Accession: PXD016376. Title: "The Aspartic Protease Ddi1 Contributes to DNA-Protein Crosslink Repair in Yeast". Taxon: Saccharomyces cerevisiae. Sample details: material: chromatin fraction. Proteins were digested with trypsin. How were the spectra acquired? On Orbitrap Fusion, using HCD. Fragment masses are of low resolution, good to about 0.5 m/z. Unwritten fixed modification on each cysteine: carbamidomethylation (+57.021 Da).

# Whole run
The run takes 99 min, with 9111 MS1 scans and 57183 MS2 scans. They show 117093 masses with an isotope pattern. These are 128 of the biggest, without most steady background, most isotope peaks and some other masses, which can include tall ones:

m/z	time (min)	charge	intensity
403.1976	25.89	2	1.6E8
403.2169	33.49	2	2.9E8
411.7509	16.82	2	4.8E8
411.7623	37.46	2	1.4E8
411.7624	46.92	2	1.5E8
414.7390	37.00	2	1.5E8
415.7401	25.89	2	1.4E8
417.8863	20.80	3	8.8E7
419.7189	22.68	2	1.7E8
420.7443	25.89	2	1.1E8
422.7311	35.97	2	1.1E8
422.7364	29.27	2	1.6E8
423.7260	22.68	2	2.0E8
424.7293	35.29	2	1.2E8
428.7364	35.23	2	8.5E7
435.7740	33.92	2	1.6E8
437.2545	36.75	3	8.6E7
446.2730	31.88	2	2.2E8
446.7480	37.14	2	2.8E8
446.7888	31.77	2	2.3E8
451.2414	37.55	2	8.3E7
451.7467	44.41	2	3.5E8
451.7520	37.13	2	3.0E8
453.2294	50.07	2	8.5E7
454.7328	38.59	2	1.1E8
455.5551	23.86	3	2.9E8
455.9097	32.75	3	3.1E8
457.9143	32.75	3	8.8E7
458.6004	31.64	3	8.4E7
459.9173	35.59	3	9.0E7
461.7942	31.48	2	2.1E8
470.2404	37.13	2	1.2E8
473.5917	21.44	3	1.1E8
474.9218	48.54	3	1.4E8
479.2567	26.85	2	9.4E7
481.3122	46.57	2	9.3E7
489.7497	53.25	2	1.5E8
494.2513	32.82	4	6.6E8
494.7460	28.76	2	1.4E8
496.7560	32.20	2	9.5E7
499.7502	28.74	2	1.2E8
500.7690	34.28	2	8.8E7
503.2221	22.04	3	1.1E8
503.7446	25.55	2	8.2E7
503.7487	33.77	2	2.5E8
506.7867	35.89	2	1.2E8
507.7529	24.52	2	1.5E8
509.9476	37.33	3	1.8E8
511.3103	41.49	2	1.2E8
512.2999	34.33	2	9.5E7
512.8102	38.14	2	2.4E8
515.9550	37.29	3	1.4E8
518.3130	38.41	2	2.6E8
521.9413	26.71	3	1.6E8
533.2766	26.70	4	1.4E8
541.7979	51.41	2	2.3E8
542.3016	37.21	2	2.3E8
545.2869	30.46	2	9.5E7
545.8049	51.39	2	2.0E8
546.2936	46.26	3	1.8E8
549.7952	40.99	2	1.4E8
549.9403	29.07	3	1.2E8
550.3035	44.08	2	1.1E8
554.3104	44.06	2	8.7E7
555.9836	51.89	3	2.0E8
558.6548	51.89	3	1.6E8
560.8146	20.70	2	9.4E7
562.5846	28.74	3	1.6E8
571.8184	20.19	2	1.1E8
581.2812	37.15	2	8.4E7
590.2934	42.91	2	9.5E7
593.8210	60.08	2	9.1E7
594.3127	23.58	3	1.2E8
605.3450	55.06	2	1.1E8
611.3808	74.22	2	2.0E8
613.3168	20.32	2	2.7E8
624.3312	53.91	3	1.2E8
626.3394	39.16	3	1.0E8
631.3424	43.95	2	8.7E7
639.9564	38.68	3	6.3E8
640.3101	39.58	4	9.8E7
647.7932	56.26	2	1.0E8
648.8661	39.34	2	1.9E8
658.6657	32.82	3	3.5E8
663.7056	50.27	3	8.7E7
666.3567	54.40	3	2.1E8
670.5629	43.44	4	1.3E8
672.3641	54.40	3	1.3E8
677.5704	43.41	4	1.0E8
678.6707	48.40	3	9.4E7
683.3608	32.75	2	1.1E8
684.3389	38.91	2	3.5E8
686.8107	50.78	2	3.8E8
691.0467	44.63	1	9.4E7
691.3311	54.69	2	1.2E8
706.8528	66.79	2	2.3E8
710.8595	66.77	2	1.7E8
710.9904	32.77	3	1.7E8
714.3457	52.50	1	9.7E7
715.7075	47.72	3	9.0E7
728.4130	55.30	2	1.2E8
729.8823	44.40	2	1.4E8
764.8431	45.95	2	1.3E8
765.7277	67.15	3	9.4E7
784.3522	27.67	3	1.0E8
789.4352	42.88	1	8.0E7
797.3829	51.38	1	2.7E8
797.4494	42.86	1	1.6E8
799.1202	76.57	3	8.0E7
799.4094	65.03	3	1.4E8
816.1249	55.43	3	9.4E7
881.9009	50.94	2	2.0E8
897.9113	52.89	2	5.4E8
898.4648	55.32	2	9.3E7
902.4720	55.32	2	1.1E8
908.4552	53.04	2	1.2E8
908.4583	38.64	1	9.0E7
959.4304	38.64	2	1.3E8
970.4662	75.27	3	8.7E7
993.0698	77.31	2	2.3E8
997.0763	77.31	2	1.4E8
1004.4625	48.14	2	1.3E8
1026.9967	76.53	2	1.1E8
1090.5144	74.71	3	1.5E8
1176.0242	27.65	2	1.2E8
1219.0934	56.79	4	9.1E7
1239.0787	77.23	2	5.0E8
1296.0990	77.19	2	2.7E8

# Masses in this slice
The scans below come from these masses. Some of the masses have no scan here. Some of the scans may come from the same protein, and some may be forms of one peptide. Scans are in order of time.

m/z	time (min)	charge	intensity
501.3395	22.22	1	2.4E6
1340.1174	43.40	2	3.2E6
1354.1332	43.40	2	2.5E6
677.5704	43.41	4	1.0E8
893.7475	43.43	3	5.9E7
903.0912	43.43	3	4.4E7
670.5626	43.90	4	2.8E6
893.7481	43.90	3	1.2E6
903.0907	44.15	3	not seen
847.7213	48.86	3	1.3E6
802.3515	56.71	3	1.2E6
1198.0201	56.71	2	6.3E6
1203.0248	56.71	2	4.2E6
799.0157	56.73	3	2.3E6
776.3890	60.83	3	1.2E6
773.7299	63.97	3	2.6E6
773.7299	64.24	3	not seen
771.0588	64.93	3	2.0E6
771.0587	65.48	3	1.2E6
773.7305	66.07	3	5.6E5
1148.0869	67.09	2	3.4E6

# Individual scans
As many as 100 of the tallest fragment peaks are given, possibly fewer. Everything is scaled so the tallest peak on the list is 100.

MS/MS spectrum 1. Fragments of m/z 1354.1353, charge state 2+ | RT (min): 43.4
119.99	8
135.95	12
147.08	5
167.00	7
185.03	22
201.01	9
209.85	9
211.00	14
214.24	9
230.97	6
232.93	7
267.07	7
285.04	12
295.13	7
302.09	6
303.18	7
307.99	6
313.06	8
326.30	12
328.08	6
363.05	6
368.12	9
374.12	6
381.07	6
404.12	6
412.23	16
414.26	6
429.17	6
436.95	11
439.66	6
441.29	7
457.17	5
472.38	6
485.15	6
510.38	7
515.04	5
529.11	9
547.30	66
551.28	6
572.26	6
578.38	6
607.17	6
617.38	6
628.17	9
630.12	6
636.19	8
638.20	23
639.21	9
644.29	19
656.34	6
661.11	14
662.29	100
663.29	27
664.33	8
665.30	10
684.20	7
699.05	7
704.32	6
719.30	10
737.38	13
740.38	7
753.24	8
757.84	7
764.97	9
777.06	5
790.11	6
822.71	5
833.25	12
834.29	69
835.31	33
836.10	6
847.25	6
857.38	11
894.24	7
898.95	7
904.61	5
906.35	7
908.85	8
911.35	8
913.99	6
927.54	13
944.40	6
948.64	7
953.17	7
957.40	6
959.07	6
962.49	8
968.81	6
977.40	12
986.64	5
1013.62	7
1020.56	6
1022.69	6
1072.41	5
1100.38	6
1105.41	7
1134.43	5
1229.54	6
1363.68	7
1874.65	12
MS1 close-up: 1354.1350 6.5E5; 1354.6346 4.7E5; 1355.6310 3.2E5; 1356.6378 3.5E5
Peak identities: 185.03 (y1 +R(+10)) | 313.06 (y2 +Q) | 412.23 (y3 +V) | 638.20 (y5 +PE) | 737.38 (y6 +V) | 303.18 (b2 +R(+10)K(+8)) | 547.30 (b4 +ED) | 662.29 (b5 +D) | 719.30 (b6 +G) | 834.29 (b7 +D) | 167.00 (y1-H2O) | 295.13 (y2-H2O) | 285.04 (b2-H2O) | 414.26 (b3-H2O) | 529.11 (b4-H2O) | 644.29 (b5-H2O) | 1229.54 (b11-H2O) | 962.49 (a9) | 135.95 (immonium Y) | 639.21 (y5 13C) | 663.29 (b5 13C) | 835.31 (b7 13C)
Best hit: R(+10)K(+8)EDDGDGVAWDSEQYTVPEVQR(+10)
Conf.: high
Alternatives: none
Protein: 3-isopropylmalate dehydrogenase (LEU2, P04173)

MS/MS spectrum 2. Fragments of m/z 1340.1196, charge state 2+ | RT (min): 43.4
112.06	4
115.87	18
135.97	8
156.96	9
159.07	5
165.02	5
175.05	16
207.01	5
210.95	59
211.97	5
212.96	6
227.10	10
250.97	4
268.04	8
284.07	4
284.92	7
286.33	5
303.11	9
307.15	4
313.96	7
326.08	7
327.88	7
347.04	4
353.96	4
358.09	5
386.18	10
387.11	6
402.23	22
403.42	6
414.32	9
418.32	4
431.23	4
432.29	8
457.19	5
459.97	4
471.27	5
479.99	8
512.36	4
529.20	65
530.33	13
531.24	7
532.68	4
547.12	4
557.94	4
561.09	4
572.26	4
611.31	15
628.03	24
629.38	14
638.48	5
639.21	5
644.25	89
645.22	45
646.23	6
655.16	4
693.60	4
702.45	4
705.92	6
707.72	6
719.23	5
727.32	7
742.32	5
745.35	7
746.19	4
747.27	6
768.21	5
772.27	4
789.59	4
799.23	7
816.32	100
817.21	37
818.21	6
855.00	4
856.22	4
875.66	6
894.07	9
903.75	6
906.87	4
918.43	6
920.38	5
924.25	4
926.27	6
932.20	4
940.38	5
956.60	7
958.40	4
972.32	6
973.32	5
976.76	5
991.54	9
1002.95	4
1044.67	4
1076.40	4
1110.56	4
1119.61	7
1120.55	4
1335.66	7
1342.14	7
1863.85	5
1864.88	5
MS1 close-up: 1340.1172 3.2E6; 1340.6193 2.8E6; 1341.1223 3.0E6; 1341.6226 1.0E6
Peak identities: 175.05 (y1 +R) | 303.11 (y2 +Q) | 402.23 (y3 +V) | 531.24 (y4 +E) | 727.32 (y6 +VP) | 991.54 (y8 +YT) | 1119.61 (y9 +Q) | 1335.66 (y11 +SE) | 1863.85 (y16) | 414.32 (b3 +RKE) | 529.20 (b4 +D) | 644.25 (b5 +D) | 816.32 (b7 +GD) | 972.32 (b9 +GV) | 156.96 (y1-H2O) | 611.31 (y5-NH3) | 268.04 (b2-NH3) | 799.23 (b7-NH3) | 856.22 (b8-NH3) | 386.18 (a3) | 135.97 (immonium Y) | 159.07 (immonium W) | 403.42 (y3 13C) | 530.33 (b4 13C) | 645.22 (b5 13C) | 817.21 (b7 13C) | 1120.55 (y9 13C) | 1864.88 (y16 13C)
Best hit: RKEDDGDGVAWDSEQYTVPEVQR
Conf.: high
Alternatives: none
Protein: 3-isopropylmalate dehydrogenase (LEU2, P04173)

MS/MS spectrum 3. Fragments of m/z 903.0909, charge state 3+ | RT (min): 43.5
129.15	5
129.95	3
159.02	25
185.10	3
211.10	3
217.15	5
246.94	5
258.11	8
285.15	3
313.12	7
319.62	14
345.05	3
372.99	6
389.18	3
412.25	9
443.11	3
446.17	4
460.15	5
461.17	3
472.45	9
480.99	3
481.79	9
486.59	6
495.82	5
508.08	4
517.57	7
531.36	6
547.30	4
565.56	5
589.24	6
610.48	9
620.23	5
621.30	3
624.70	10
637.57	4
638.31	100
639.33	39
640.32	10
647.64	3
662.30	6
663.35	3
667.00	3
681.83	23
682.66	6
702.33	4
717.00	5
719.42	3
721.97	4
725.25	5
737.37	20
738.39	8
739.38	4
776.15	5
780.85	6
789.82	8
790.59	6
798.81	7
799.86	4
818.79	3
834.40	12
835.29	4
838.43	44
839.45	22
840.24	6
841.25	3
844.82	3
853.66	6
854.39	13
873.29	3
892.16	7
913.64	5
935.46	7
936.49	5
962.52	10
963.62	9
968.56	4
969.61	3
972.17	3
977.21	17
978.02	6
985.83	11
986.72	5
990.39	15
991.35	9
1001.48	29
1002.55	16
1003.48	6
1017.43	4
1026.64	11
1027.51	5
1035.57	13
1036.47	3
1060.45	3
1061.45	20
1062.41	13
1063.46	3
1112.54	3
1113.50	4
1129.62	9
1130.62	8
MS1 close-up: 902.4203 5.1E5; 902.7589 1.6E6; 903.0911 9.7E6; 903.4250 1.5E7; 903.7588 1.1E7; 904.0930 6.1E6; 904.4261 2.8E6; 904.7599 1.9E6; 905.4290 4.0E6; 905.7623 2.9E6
Same neutral mass as scan 1, at another charge and at about the same time. The peaks in common include that scan's b4, b5, b7, y1, y2, y3, y5 and y6.
Peak identities: 185.10 (y1 +R(+10)) | 313.12 (y2 +Q) | 412.25 (y3 +V) | 638.31 (y5 +PE) | 319.62 (y5^2) | 737.37 (y6 +V) | 838.43 (y7 +T) | 1001.48 (y8 +Y) | 1129.62 (y9 +Q) | 547.30 (b4) | 662.30 (b5 +D) | 834.40 (b7 +GD) | 990.39 (b9 +GV) | 1061.45 (b10 +A) | 624.70 (b11^2 +W) | 681.83 (b12^2 +D) | 725.25 (b13^2 +S) | 789.82 (b14^2 +E) | 935.46 (b16^2 +QY) | 1035.57 (b18^2 +TV) | 1112.54 (y9-NH3) | 285.15 (b2-H2O) | 1026.64 (b18-H2O^2) | 985.83 (b17^2 or y17-H2O^2) | 159.02 (immonium W) | 639.33 (y5 13C) | 663.35 (b5 13C) | 738.39 (y6 13C) | 835.29 (b7 13C) | 839.45 (y7 13C) | 991.35 (b9 13C) | 1002.55 (y8 13C) | 1062.41 (b10 13C) | 1130.62 (y9 13C)
Best hit: R(+10)K(+8)EDDGDGVAWDSEQYTVPEVQR(+10)
Conf.: high
Alternatives: none
Protein: 3-isopropylmalate dehydrogenase (LEU2, P04173)

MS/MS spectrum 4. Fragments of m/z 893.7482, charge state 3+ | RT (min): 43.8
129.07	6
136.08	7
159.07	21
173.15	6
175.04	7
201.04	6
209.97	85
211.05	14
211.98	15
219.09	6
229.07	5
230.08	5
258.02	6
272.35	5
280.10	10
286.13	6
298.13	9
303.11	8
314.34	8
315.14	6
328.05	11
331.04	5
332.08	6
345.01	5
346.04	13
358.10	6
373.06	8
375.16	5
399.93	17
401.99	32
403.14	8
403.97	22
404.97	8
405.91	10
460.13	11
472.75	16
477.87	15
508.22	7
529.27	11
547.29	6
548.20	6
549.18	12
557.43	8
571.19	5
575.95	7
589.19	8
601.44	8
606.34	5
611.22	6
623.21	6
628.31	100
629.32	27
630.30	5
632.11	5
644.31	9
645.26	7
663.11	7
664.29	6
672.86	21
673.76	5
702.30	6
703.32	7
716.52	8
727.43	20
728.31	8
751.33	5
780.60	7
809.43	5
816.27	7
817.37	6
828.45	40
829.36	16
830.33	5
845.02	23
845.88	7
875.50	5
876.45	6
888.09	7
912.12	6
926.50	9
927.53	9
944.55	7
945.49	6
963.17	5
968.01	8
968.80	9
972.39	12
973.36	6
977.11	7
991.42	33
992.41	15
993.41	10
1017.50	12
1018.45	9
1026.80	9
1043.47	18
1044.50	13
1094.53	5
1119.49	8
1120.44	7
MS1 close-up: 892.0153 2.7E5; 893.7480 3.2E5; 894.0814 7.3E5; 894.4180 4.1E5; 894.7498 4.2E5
The same neutral mass as scan 2, at another charge and at about the same time. Shared peaks include scan 2's b5, b7, b9, y1, y2, y6, y8 and y9.
Peak identities: 175.04 (y1 +R) | 303.11 (y2 +Q) | 628.31 (y5 +PEV) | 727.43 (y6 +V) | 828.45 (y7 +T) | 991.42 (y8 +Y) | 1119.49 (y9 +Q) | 529.27 (b4) | 644.31 (b5 +D) | 816.27 (b7 +GD) | 972.39 (b9 +GV) | 1043.47 (b10 +A) | 672.86 (b12^2 +WD) | 845.02 (b15^2 +SEQ) | 926.50 (b16^2 +Y) | 1026.80 (b18^2 +TV) | 286.13 (y2-NH3) | 968.01 (b17-H2O^2) | 1017.50 (b18-H2O^2) | 129.07 (a1) | 477.87 (b13^3 or b9-H2O^2) | 136.08 (immonium Y) | 159.07 (immonium W) | 629.32 (y5 13C) | 728.31 (y6 13C) | 829.36 (y7 13C) | 973.36 (b9 13C) | 992.41 (y8 13C) | 1044.50 (b10 13C)
Best hit: RKEDDGDGVAWDSEQYTVPEVQR
Conf.: high
Alternatives: none
Protein: 3-isopropylmalate dehydrogenase (LEU2, P04173)

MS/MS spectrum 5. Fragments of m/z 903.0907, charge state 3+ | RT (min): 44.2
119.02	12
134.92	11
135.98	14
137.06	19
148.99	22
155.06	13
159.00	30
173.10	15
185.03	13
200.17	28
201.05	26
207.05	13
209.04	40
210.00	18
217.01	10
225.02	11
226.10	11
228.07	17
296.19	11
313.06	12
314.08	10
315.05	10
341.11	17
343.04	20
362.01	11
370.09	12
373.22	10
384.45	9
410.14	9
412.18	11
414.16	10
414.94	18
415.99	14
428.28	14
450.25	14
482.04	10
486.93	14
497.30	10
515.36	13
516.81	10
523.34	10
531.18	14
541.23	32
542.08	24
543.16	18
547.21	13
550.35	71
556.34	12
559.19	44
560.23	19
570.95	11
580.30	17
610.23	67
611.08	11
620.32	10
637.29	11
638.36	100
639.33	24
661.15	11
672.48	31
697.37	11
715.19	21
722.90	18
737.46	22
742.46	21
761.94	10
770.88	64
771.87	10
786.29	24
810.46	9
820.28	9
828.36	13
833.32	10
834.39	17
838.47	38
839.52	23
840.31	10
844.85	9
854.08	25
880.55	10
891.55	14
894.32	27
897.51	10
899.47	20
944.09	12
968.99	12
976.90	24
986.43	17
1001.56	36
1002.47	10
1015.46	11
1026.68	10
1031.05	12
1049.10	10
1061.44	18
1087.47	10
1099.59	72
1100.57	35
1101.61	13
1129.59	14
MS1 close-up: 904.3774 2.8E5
Same precursor as scan 3. Shared peaks include scan 3's b7, b10, y3, y5, y6, y7, y8 and y9.
Peak identities: 412.18 (y3 +VQR(+10)) | 541.23 (y4 +E) | 638.36 (y5 +P) | 737.46 (y6 +V) | 838.47 (y7 +T) | 1001.56 (y8 +Y) | 1129.59 (y9 +Q) | 547.21 (b4) | 834.39 (b7 +DGD) | 1061.44 (b10 +GVA) | 854.08 (b15^2) | 296.19 (y2-NH3) | 523.34 (y4-H2O) | 620.32 (y5-H2O) | 159.00 (immonium W) | 639.33 (y5 13C) | 839.52 (y7 13C) | 1002.47 (y8 13C)
Best hit: R(+10)K(+8)EDDGDGVAWDSEQYTVPEVQR(+10)
Conf.: high
Alternatives: none
Protein: 3-isopropylmalate dehydrogenase (LEU2, P04173)

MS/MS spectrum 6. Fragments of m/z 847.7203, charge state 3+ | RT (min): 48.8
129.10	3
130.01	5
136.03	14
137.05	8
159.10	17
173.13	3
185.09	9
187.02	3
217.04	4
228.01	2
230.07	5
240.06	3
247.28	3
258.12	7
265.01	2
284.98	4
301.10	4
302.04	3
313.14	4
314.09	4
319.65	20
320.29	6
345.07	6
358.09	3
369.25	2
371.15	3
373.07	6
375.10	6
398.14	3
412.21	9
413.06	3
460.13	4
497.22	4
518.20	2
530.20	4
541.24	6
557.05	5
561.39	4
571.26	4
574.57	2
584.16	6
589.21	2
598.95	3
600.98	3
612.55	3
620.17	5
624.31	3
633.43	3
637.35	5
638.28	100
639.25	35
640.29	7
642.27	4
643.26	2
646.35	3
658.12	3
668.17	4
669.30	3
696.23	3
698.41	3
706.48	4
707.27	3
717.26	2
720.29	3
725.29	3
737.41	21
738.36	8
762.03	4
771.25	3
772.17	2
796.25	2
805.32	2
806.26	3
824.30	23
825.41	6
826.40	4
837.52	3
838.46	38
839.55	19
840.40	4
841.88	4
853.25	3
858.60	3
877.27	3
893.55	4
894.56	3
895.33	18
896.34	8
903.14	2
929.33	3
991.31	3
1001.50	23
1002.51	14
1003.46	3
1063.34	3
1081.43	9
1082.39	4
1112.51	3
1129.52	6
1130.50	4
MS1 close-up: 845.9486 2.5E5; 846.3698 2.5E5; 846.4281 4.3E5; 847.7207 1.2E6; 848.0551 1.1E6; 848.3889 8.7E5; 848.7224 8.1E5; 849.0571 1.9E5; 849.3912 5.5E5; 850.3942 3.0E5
Compared with scan 5, the neutral mass is about 166.11 Da lighter. The peaks in common include scan 5's y3, y5, y6, y7, y8 and y9. Shifted by that mass: scan 5's b7 to 668.17 (b6 here), b10 to 895.33 (b9 here).
Peak identities: 185.09 (y1 +R(+10)) | 313.14 (y2 +Q) | 412.21 (y3 +V) | 638.28 (y5 +PE) | 319.65 (y5^2) | 737.41 (y6 +V) | 838.46 (y7 +T) | 1001.50 (y8 +Y) | 1129.52 (y9 +Q) | 668.17 (b6) | 725.29 (b7 +G) | 824.30 (b8 +V) | 895.33 (b9 +A) | 1081.43 (b10 +W) | 642.27 (b12^2 +DS) | 806.26 (b8-H2O) | 136.03 (immonium Y) | 159.10 (immonium W) | 413.06 (y3 13C) | 639.25 (y5 13C) | 738.36 (y6 13C) | 825.41 (b8 13C) | 839.55 (y7 13C) | 896.34 (b9 13C) | 1002.51 (y8 13C) | 1082.39 (b10 13C) | 1130.50 (y9 13C)
Best hit: K(+8)EDDGDGVAWDSEQYTVPEVQR(+10)
Conf.: high
Alternatives: none
Protein: 3-isopropylmalate dehydrogenase (LEU2, P04173)

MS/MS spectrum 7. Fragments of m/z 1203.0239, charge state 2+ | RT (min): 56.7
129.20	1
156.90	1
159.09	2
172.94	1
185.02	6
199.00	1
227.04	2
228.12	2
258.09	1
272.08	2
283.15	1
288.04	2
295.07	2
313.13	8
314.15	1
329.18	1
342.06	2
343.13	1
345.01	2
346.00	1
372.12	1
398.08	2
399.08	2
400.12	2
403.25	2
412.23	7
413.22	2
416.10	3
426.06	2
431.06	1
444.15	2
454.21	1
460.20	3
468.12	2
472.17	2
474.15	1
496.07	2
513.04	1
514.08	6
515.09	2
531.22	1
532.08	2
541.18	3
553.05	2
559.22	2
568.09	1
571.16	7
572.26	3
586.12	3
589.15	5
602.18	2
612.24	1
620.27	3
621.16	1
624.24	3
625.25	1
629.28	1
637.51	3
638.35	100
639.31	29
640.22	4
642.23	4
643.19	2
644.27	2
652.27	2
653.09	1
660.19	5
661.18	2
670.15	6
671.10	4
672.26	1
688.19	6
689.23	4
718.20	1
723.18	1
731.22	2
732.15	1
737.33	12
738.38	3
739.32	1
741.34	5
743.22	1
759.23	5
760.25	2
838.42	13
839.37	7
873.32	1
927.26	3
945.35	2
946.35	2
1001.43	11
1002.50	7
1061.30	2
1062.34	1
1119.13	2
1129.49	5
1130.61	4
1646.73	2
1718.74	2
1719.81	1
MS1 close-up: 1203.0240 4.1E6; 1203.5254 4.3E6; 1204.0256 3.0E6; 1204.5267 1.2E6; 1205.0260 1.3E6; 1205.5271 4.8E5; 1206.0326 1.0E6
Relative to scan 6, the neutral mass is about 136.11 Da lighter. Shared peaks include that scan's y1, y2, y3, y5, y6, y7, y8 and y9. Moved by the same mass: scan 6's b6 to 532.08 (b5 here), b7 to 589.15 (b6 here), b8 to 688.19 (b7 here), b9 to 759.23 (b8 here), b10 to 945.35 (b9 here).
Peak identities: 185.02 (y1 +R(+10)) | 313.13 (y2 +Q) | 412.23 (y3 +V) | 541.18 (y4 +E) | 638.35 (y5 +P) | 737.33 (y6 +V) | 838.42 (y7 +T) | 1001.43 (y8 +Y) | 1129.49 (y9 +Q) | 532.08 (b5) | 589.15 (b6 +G) | 688.19 (b7 +V) | 759.23 (b8 +A) | 945.35 (b9 +W) | 620.27 (y5-H2O) | 227.04 (b2-H2O) | 399.08 (b4-H2O) | 514.08 (b5-H2O) | 571.16 (b6-H2O) | 670.15 (b7-H2O) | 741.34 (b8-H2O) | 927.26 (b9-H2O) | 660.19 (a7) | 159.09 (immonium W) | 413.22 (y3 13C) | 515.09 (b5-H2O 13C) | 572.26 (b6-H2O 13C) | 621.16 (y5-H2O 13C) | 639.31 (y5 13C) | 671.10 (b7-H2O 13C) | 689.23 (b7 13C) | 738.38 (y6 13C) | 760.25 (b8 13C) | 839.37 (y7 13C) | 946.35 (b9 13C) | 1002.50 (y8 13C)
Best hit: EDDGDGVAWDSEQYTVPEVQR(+10)
Conf.: high
Alternatives: none
Protein: 3-isopropylmalate dehydrogenase (LEU2, P04173)

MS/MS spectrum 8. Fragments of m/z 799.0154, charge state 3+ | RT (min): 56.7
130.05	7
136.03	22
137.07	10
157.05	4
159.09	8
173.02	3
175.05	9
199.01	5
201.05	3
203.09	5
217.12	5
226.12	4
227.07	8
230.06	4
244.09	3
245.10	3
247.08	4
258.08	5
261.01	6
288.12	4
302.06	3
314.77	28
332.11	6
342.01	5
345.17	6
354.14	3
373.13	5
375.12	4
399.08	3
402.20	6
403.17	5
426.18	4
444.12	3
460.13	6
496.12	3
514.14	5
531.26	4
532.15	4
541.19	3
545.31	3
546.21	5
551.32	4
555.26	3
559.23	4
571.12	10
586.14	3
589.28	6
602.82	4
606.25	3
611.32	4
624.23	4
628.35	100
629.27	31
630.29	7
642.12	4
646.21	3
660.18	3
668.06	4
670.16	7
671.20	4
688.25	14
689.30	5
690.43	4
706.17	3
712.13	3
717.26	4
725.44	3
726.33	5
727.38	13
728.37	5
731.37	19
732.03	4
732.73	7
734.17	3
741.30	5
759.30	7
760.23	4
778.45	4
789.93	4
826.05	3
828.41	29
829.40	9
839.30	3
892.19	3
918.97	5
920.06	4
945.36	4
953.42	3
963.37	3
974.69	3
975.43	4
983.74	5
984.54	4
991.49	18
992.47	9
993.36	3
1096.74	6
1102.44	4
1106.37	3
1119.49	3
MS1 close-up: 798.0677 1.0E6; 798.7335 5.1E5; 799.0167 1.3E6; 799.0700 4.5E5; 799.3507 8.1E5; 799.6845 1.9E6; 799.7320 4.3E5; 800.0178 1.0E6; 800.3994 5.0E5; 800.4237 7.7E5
Relative to scan 7, the neutral mass is about 10.01 Da lighter. Shared peaks include that scan's b7, b8 and b9. Moved by the same mass: scan 7's y1 to 175.05, y3 to 402.20, y4 to 531.26, y5 to 628.35, y6 to 727.38.
Peak identities: 175.05 (y1 +R) | 402.20 (y3 +VQ) | 531.26 (y4 +E) | 628.35 (y5 +P) | 314.77 (y5^2) | 727.38 (y6 +V) | 828.41 (y7 +T) | 991.49 (y8 +Y) | 1119.49 (y9 +Q) | 688.25 (b7) | 759.30 (b8 +A) | 945.36 (b9 +W) | 611.32 (y5-NH3) | 227.07 (b2-H2O) | 399.08 (b4-H2O) | 571.12 (b6-H2O) | 670.16 (b7-H2O) | 332.11 (a3) | 136.03 (immonium Y) | 159.09 (immonium W) | 629.27 (y5 13C) | 689.30 (b7 13C) | 728.37 (y6 13C) | 760.23 (b8 13C) | 829.40 (y7 13C) | 992.47 (y8 13C)
Best hit: EDDGDGVAWDSEQYTVPEVQR
Conf.: high
Alternatives: none
Protein: 3-isopropylmalate dehydrogenase (LEU2, P04173)

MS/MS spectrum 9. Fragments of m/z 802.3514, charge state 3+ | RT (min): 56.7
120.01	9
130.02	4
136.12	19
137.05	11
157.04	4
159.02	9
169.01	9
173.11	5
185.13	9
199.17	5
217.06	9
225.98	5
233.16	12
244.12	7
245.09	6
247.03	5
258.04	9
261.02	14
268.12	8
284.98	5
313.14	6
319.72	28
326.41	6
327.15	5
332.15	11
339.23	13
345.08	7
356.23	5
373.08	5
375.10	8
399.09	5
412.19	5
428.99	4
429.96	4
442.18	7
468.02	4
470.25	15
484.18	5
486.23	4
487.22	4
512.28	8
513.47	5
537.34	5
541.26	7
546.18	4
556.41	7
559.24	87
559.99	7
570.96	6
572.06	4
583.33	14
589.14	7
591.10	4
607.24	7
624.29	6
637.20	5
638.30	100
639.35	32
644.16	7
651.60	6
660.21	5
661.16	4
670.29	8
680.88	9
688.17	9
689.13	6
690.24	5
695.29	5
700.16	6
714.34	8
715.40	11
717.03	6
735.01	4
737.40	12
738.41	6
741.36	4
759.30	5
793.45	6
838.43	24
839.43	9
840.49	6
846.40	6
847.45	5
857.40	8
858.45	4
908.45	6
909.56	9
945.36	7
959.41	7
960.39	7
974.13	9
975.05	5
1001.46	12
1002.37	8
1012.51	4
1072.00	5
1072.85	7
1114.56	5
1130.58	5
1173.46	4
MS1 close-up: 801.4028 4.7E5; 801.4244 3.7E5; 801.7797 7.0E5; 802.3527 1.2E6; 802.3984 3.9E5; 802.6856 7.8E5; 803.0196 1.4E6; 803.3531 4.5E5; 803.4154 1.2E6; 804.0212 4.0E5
The same neutral mass as scan 7, in a different charge state and at about the same time. The peaks in common include scan 7's y1, y2, y3, y4, y5, y6, y7 and y8.
Peak identities: 185.13 (y1 +R(+10)) | 313.14 (y2 +Q) | 412.19 (y3 +V) | 541.26 (y4 +E) | 638.30 (y5 +P) | 319.72 (y5^2) | 737.40 (y6 +V) | 838.43 (y7 +T) | 1001.46 (y8 +Y) | 589.14 (b6) | 688.17 (b7 +V) | 759.30 (b8 +A) | 945.36 (b9 +W) | 399.09 (b4-H2O) | 670.29 (b7-H2O) | 217.06 (a2) | 332.15 (a3) | 136.12 (immonium Y) | 159.02 (immonium W) | 639.35 (y5 13C) | 738.41 (y6 13C) | 839.43 (y7 13C) | 1002.37 (y8 13C)
Best hit: EDDGDGVAWDSEQYTVPEVQR(+10)
Conf.: high
Alternatives: none
Protein: 3-isopropylmalate dehydrogenase (LEU2, P04173)

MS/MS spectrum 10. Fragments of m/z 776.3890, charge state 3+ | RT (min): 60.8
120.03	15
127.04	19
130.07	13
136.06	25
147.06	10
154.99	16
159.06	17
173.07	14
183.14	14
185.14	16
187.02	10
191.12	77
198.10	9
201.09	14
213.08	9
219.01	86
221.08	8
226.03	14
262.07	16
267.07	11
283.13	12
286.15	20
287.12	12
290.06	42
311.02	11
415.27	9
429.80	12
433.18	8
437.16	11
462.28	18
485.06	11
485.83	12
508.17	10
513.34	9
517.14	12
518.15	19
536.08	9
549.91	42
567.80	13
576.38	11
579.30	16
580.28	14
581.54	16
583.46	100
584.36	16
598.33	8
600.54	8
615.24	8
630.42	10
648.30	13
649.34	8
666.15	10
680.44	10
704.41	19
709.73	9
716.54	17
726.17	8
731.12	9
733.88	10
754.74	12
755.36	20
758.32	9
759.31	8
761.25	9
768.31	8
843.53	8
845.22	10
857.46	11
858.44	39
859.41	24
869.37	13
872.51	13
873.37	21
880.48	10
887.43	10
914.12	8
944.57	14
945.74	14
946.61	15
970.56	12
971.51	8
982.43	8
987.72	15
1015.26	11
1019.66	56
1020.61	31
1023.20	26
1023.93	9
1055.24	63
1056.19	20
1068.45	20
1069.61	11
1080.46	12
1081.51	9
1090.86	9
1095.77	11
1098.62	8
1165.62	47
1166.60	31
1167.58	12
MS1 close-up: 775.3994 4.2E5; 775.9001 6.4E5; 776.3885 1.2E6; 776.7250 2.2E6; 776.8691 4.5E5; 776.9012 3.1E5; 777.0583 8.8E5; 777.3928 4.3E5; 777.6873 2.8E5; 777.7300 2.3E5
Peak identities: 147.06 (y1 +K) | 262.07 (y2 +D) | 462.28 (y4 +SL) | 648.30 (y5 +W) | 858.44 (y7 +PI) | 971.51 (y8 +L) | 1165.62 (y10 +PP) | 583.46 (y10^2) | 716.54 (y12^2 +HE) | 872.51 (y15^2 +ALQ) | 1019.66 (y17^2 +FM(ox)) | 1055.24 (y18^2 +A) | 219.01 (b2 +M(ox)A) | 290.06 (b3 +A) | 437.16 (b4 +F) | 768.31 (b7 +M(ox)AL) | 630.42 (b11^2) | 130.07 (y1-NH3) | 191.12 (a2) | 1090.86 (y19^2 or b19^2) | 120.03 (immonium F) | 159.06 (immonium W) | 859.41 (y7 13C) | 1166.60 (y10 13C)
Best hit: M(ox)AAFM(ox)ALQHEPPLPIWSLDK
Conf.: high
Alternatives: none
Protein: 3-isopropylmalate dehydrogenase (LEU2, P04173)

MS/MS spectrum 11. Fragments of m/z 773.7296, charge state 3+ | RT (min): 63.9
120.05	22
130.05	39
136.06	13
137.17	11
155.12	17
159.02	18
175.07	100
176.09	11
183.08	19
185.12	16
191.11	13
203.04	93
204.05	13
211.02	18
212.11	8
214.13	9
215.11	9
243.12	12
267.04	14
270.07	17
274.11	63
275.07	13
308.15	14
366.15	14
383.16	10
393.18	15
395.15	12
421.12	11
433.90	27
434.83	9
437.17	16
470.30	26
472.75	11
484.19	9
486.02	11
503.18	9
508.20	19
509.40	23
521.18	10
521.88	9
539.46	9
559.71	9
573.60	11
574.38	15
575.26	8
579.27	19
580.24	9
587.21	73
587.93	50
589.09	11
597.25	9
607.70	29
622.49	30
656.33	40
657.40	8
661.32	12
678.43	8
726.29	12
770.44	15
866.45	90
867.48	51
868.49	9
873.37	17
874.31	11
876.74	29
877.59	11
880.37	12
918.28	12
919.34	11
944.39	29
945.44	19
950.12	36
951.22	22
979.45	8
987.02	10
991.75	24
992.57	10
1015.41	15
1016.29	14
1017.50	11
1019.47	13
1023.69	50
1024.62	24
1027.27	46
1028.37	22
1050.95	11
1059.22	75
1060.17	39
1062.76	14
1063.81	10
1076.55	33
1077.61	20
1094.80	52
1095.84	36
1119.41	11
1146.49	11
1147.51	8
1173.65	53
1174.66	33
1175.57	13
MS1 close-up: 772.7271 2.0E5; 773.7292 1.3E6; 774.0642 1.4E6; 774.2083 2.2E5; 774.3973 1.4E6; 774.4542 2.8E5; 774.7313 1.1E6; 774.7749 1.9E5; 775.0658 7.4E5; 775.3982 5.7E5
Peak identities: 155.12 (y1 +K(+8)) | 270.07 (y2 +D) | 383.16 (y3 +L) | 470.30 (y4 +S) | 656.33 (y5 +W) | 866.45 (y7 +PI) | 433.90 (y7^2) | 979.45 (y8 +L) | 1076.55 (y9 +P) | 1173.65 (y10 +P) | 587.21 (y10^2) | 876.74 (y15^2) | 950.12 (y16^2 +M(ox)) | 1023.69 (y17^2 +F) | 1059.22 (y18^2 +A) | 1094.80 (y19^2 +A) | 203.04 (b2 +MA) | 274.11 (b3 +A) | 421.12 (b4 +F) | 880.37 (b8) | 509.40 (b9^2 +H) | 1146.49 (b10 +E) | 622.49 (b11^2 +P) | 366.15 (y3-NH3) | 175.07 (a2) | 393.18 (a4) | 120.05 (immonium F) | 159.02 (immonium W) | 657.40 (y5 13C) | 867.48 (y7 13C) | 1077.61 (y9 13C) | 1147.51 (b10 13C) | 1174.66 (y10 13C)
Best hit: MAAFM(ox)ALQHEPPLPIWSLDK(+8)
Conf.: high
Alternatives: none
Protein: 3-isopropylmalate dehydrogenase (LEU2, P04173)

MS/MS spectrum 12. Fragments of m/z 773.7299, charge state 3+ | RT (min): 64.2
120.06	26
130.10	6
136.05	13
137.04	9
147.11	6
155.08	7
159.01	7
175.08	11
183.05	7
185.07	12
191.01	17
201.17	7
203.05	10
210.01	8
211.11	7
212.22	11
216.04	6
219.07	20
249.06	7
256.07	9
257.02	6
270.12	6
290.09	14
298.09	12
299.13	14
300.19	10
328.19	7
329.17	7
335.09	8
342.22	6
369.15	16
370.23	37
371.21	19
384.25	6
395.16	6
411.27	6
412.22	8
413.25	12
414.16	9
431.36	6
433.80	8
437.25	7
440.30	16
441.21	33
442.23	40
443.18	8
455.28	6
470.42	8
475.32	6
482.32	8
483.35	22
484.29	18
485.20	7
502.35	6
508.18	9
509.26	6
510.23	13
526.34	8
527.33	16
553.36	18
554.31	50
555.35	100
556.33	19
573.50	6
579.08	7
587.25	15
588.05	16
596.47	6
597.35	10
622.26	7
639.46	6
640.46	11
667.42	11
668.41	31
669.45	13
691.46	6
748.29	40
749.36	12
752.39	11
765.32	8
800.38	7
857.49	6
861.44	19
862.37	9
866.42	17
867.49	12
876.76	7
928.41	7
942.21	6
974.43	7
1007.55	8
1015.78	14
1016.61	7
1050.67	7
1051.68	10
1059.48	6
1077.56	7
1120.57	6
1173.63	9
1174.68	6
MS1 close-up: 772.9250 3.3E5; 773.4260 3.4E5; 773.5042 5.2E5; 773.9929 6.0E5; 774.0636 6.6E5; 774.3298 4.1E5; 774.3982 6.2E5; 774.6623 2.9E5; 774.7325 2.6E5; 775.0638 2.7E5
The same precursor as scan 11 and at about the same time. A modification may sit on another residue here, which would move the fragments between the two sites. Recurring here: that scan's y1, y2, y4, y7, y10, y10^2 and y15^2.
Peak identities: 155.08 (y1 +K(+8)) | 270.12 (y2 +D) | 470.42 (y4 +SL) | 866.42 (y7 +PIW) | 1173.63 (y10 +PPL) | 587.25 (y10^2) | 876.76 (y15^2) | 942.21 (y16^2 +M) | 1015.78 (y17^2 +F) | 219.07 (b2 +M(ox)A) | 290.09 (b3 +A) | 437.25 (b4 +F) | 191.01 (a2) | 752.39 (b7 or y6-NH3) | 120.06 (immonium F) | 159.01 (immonium W) | 867.49 (y7 13C) | 1174.68 (y10 13C)
Best hit: M(ox)AAFMALQHEPPLPIWSLDK(+8)
Conf.: high
Alternatives: none
Protein: 3-isopropylmalate dehydrogenase (LEU2, P04173)

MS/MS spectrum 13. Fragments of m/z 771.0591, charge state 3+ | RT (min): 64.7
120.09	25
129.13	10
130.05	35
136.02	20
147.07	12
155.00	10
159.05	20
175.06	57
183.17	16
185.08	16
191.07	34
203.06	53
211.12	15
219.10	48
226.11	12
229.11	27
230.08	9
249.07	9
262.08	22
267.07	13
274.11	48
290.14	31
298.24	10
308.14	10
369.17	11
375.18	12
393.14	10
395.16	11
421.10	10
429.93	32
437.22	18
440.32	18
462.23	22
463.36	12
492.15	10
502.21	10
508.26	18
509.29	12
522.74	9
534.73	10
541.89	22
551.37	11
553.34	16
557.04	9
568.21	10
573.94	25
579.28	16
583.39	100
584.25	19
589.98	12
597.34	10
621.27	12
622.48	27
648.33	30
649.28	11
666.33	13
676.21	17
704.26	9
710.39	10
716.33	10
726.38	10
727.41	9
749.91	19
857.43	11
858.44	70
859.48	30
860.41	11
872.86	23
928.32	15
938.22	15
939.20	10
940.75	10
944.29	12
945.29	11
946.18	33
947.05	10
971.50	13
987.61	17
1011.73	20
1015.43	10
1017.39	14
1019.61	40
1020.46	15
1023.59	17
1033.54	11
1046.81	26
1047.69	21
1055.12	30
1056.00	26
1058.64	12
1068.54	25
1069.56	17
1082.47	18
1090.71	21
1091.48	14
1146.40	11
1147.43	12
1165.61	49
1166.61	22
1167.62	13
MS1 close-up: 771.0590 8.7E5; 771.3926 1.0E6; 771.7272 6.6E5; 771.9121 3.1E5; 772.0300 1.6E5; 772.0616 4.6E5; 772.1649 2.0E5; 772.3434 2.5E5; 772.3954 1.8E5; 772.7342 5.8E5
Against scan 10, this peptide measures about 15.99 Da lighter. The peaks in common include that scan's y5, y7, y8, y10, y10^2, y12^2, y17^2 and y18^2. Shifted by that mass, divided by the ion's charge: that scan's b2 to 203.06, b3 to 274.11, b4 to 421.10, b11^2 to 622.48.
Peak identities: 147.07 (y1 +K) | 262.08 (y2 +D) | 375.18 (y3 +L) | 462.23 (y4 +S) | 648.33 (y5 +W) | 858.44 (y7 +PI) | 429.93 (y7^2) | 971.50 (y8 +L) | 1068.54 (y9 +P) | 1165.61 (y10 +P) | 583.39 (y10^2) | 716.33 (y12^2 +HE) | 946.18 (y16^2) | 1019.61 (y17^2 +F) | 1055.12 (y18^2 +A) | 1090.71 (y19^2 +A) | 203.06 (b2 +MA) | 274.11 (b3 +A) | 421.10 (b4 +F) | 568.21 (b5 +M(ox)) | 1017.39 (b9) | 1146.40 (b10 +E) | 573.94 (b10^2) | 622.48 (b11^2 +P) | 130.05 (y1-NH3) | 185.08 (b2-H2O) | 621.27 (b6-H2O) | 175.06 (a2) | 393.14 (a4) | 120.09 (immonium F) | 159.05 (immonium W) | 649.28 (y5 13C) | 859.48 (y7 13C) | 1069.56 (y9 13C) | 1166.61 (y10 13C)
Best hit: MAAFM(ox)ALQHEPPLPIWSLDK
Conf.: high
Alternatives: none
Protein: 3-isopropylmalate dehydrogenase (LEU2, P04173)

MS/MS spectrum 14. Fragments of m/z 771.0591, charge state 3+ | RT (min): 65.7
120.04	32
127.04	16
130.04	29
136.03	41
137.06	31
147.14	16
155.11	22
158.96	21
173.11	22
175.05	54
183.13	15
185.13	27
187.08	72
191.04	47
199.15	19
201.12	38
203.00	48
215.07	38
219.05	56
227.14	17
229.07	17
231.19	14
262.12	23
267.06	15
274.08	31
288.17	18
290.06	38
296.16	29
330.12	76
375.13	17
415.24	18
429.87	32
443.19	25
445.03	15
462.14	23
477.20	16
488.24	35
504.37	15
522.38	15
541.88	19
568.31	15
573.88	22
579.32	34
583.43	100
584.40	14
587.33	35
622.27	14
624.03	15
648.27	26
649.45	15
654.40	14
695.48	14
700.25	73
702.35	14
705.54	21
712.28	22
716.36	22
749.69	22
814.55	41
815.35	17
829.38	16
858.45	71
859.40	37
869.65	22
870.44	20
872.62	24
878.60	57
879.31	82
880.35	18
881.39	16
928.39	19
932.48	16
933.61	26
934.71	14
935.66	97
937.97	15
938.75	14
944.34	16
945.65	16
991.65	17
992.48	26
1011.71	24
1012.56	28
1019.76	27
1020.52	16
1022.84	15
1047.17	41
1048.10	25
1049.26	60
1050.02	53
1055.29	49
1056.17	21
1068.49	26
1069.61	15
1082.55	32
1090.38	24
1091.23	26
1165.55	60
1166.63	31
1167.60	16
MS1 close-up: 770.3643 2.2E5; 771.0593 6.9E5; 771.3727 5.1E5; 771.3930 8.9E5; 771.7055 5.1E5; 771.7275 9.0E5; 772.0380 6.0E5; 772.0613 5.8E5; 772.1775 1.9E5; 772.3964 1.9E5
The same precursor as scan 13. A modification may sit on another residue here, which would move the fragments between the two sites. Recurring here: scan 13's y3, y4, y5, y7, y7^2, y9, y10 and y10^2.
Peak identities: 147.14 (y1 +K) | 262.12 (y2 +D) | 375.13 (y3 +L) | 462.14 (y4 +S) | 648.27 (y5 +W) | 858.45 (y7 +PI) | 429.87 (y7^2) | 1068.49 (y9 +PL) | 1165.55 (y10 +P) | 583.43 (y10^2) | 872.62 (y15^2) | 937.97 (y16^2 +M) | 1011.71 (y17^2 +F) | 1047.17 (y18^2 +A) | 1082.55 (y19^2 +A) | 219.05 (b2 +M(ox)A) | 290.06 (b3 +A) | 568.31 (b5 +FM) | 573.88 (b10^2) | 622.27 (b11^2 +P) | 130.04 (y1-NH3) | 191.04 (a2) | 120.04 (immonium F) | 158.96 (immonium W) | 859.40 (y7 13C) | 1069.61 (y9 13C) | 1166.63 (y10 13C)
Best hit: M(ox)AAFMALQHEPPLPIWSLDK
Conf.: medium
Alternatives: MAAFM(ox)ALQHEPPLPIWSLDK (very low)
Protein: 3-isopropylmalate dehydrogenase (LEU2, P04173)

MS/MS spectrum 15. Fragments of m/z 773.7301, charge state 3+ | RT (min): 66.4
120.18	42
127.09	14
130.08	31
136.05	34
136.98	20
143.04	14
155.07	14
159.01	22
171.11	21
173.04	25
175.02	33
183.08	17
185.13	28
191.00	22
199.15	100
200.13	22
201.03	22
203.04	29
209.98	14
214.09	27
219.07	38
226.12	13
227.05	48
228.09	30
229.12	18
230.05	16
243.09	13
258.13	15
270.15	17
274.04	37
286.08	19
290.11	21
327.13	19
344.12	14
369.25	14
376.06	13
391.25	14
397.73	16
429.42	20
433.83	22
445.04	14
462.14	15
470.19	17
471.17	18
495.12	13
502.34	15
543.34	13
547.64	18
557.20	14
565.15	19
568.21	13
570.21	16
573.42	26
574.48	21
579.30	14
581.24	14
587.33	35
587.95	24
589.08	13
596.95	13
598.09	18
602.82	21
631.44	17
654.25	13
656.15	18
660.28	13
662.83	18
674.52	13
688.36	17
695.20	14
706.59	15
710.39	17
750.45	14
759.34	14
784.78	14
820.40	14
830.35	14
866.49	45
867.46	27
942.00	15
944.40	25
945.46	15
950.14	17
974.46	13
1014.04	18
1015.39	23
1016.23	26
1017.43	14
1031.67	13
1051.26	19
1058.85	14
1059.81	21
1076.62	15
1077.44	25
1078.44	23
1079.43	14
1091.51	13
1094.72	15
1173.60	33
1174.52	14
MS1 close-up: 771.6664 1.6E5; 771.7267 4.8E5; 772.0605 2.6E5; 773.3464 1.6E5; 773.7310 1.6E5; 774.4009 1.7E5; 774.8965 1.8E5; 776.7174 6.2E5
Same precursor as scan 12, but 2 min later. A modification may sit on another residue here, which would move the fragments between the two sites. Shared peaks include scan 12's y1, y2, y4, y7, y10 and y10^2.
Peak identities: 155.07 (y1 +K(+8)) | 270.15 (y2 +D) | 136.05 (y2^2) | 470.19 (y4 +SL) | 656.15 (y5 +W) | 866.49 (y7 +PI) | 1076.62 (y9 +PL) | 1173.60 (y10 +P) | 587.33 (y10^2) | 950.14 (y16^2) | 1094.72 (y19^2 +AAF) | 203.04 (b2 +MA) | 274.04 (b3 +A) | 568.21 (b5 +FM(ox)) | 175.02 (a2) | 120.18 (immonium F) | 159.01 (immonium W) | 867.46 (y7 13C) | 1174.52 (y10 13C)
Best hit: MAAFM(ox)ALQHEPPLPIWSLDK(+8)
Conf.: low
Alternatives: M(ox)AAFMALQHEPPLPIWSLDK(+8) (low)
Protein: 3-isopropylmalate dehydrogenase (LEU2, P04173)

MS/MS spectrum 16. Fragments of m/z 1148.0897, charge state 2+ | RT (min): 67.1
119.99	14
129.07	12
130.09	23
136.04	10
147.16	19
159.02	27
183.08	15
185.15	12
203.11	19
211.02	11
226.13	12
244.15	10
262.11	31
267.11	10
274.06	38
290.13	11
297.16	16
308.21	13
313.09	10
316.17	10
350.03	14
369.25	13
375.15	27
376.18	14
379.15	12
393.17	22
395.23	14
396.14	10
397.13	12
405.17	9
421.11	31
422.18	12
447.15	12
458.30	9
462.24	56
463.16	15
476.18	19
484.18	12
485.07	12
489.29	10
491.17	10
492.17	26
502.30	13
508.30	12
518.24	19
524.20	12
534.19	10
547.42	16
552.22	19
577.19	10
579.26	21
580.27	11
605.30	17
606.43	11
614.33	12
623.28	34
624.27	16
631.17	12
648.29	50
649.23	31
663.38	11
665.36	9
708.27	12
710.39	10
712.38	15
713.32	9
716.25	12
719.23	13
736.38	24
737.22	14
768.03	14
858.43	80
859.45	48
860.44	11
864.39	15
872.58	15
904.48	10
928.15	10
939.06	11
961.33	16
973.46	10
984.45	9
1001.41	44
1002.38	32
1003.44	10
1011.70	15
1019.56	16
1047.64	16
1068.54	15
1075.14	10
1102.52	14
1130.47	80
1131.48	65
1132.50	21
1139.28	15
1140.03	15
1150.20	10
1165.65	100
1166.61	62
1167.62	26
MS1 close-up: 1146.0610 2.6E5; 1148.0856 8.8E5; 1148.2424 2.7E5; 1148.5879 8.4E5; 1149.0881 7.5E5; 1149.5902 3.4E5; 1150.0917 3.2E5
Compared with scan 13, the neutral mass is about 15.99 Da lighter. Shared peaks include scan 13's y1, y2, y3, y4, y5, y7, y9 and y10. Moved by the same mass, divided by the ion's charge: scan 13's b5 to 552.22, b9 to 1001.41, b10 to 1130.47, y17^2 to 1011.70.
Peak identities: 147.16 (y1 +K) | 262.11 (y2 +D) | 375.15 (y3 +L) | 462.24 (y4 +S) | 648.29 (y5 +W) | 858.43 (y7 +PI) | 1068.54 (y9 +PL) | 1165.65 (y10 +P) | 872.58 (y15^2) | 1011.70 (y17^2 +FM) | 203.11 (b2 +MA) | 274.06 (b3 +A) | 421.11 (b4 +F) | 552.22 (b5 +M) | 623.28 (b6 +A) | 736.38 (b7 +L) | 864.39 (b8 +Q) | 1001.41 (b9 +H) | 1130.47 (b10 +E) | 129.07 (y1-H2O) | 130.09 (y1-NH3) | 534.19 (b5-H2O) | 984.45 (b9-NH3) | 393.17 (a4) | 524.20 (a5) | 708.27 (a7) | 973.46 (a9) | 1139.28 (parent-H2O^2) | 119.99 (immonium F) | 159.02 (immonium W) | 422.18 (b4 13C) | 463.16 (y4 13C) | 624.27 (b6 13C) | 737.22 (b7 13C) | 859.45 (y7 13C) | 1002.38 (b9 13C) | 1131.48 (b10 13C) | 1166.61 (y10 13C)
Best hit: MAAFMALQHEPPLPIWSLDK
Conf.: high
Alternatives: none
Protein: 3-isopropylmalate dehydrogenase (LEU2, P04173)

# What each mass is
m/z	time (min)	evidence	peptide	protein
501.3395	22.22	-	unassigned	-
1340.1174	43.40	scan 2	RKEDDGDGVAWDSEQYTVPEVQR	LEU2
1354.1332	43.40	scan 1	R(+10)K(+8)EDDGDGVAWDSEQYTVPEVQR(+10)	LEU2
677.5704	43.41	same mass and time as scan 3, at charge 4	R(+10)K(+8)EDDGDGVAWDSEQYTVPEVQR(+10)	LEU2
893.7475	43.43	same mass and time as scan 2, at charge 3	RKEDDGDGVAWDSEQYTVPEVQR	LEU2
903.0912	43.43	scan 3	R(+10)K(+8)EDDGDGVAWDSEQYTVPEVQR(+10)	LEU2
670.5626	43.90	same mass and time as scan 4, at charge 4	RKEDDGDGVAWDSEQYTVPEVQR	LEU2
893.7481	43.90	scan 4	RKEDDGDGVAWDSEQYTVPEVQR	LEU2
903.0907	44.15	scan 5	R(+10)K(+8)EDDGDGVAWDSEQYTVPEVQR(+10)	LEU2
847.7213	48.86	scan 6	K(+8)EDDGDGVAWDSEQYTVPEVQR(+10)	LEU2
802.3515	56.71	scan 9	EDDGDGVAWDSEQYTVPEVQR(+10)	LEU2
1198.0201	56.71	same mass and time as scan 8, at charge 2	EDDGDGVAWDSEQYTVPEVQR	LEU2
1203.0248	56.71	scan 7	EDDGDGVAWDSEQYTVPEVQR(+10)	LEU2
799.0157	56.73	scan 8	EDDGDGVAWDSEQYTVPEVQR	LEU2
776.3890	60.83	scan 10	M(ox)AAFM(ox)ALQHEPPLPIWSLDK	LEU2
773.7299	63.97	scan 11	MAAFM(ox)ALQHEPPLPIWSLDK(+8)	LEU2
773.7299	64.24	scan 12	M(ox)AAFMALQHEPPLPIWSLDK(+8)	LEU2
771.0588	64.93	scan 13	MAAFM(ox)ALQHEPPLPIWSLDK	LEU2
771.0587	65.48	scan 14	M(ox)AAFMALQHEPPLPIWSLDK (site uncertain)	LEU2
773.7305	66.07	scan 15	MAAFM(ox)ALQHEPPLPIWSLDK(+8) (site uncertain)	LEU2
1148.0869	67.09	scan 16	MAAFMALQHEPPLPIWSLDK	LEU2

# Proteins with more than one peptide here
- Scans 1, 2, 3, 4, 5, 6, 7, 8, 9, 10, 11, 12, 13, 14, 15 and 16: 4 peptides of 3-isopropylmalate dehydrogenase (LEU2, P04173). These scans cover residues 147-169 and 173-192 of its 364 residues.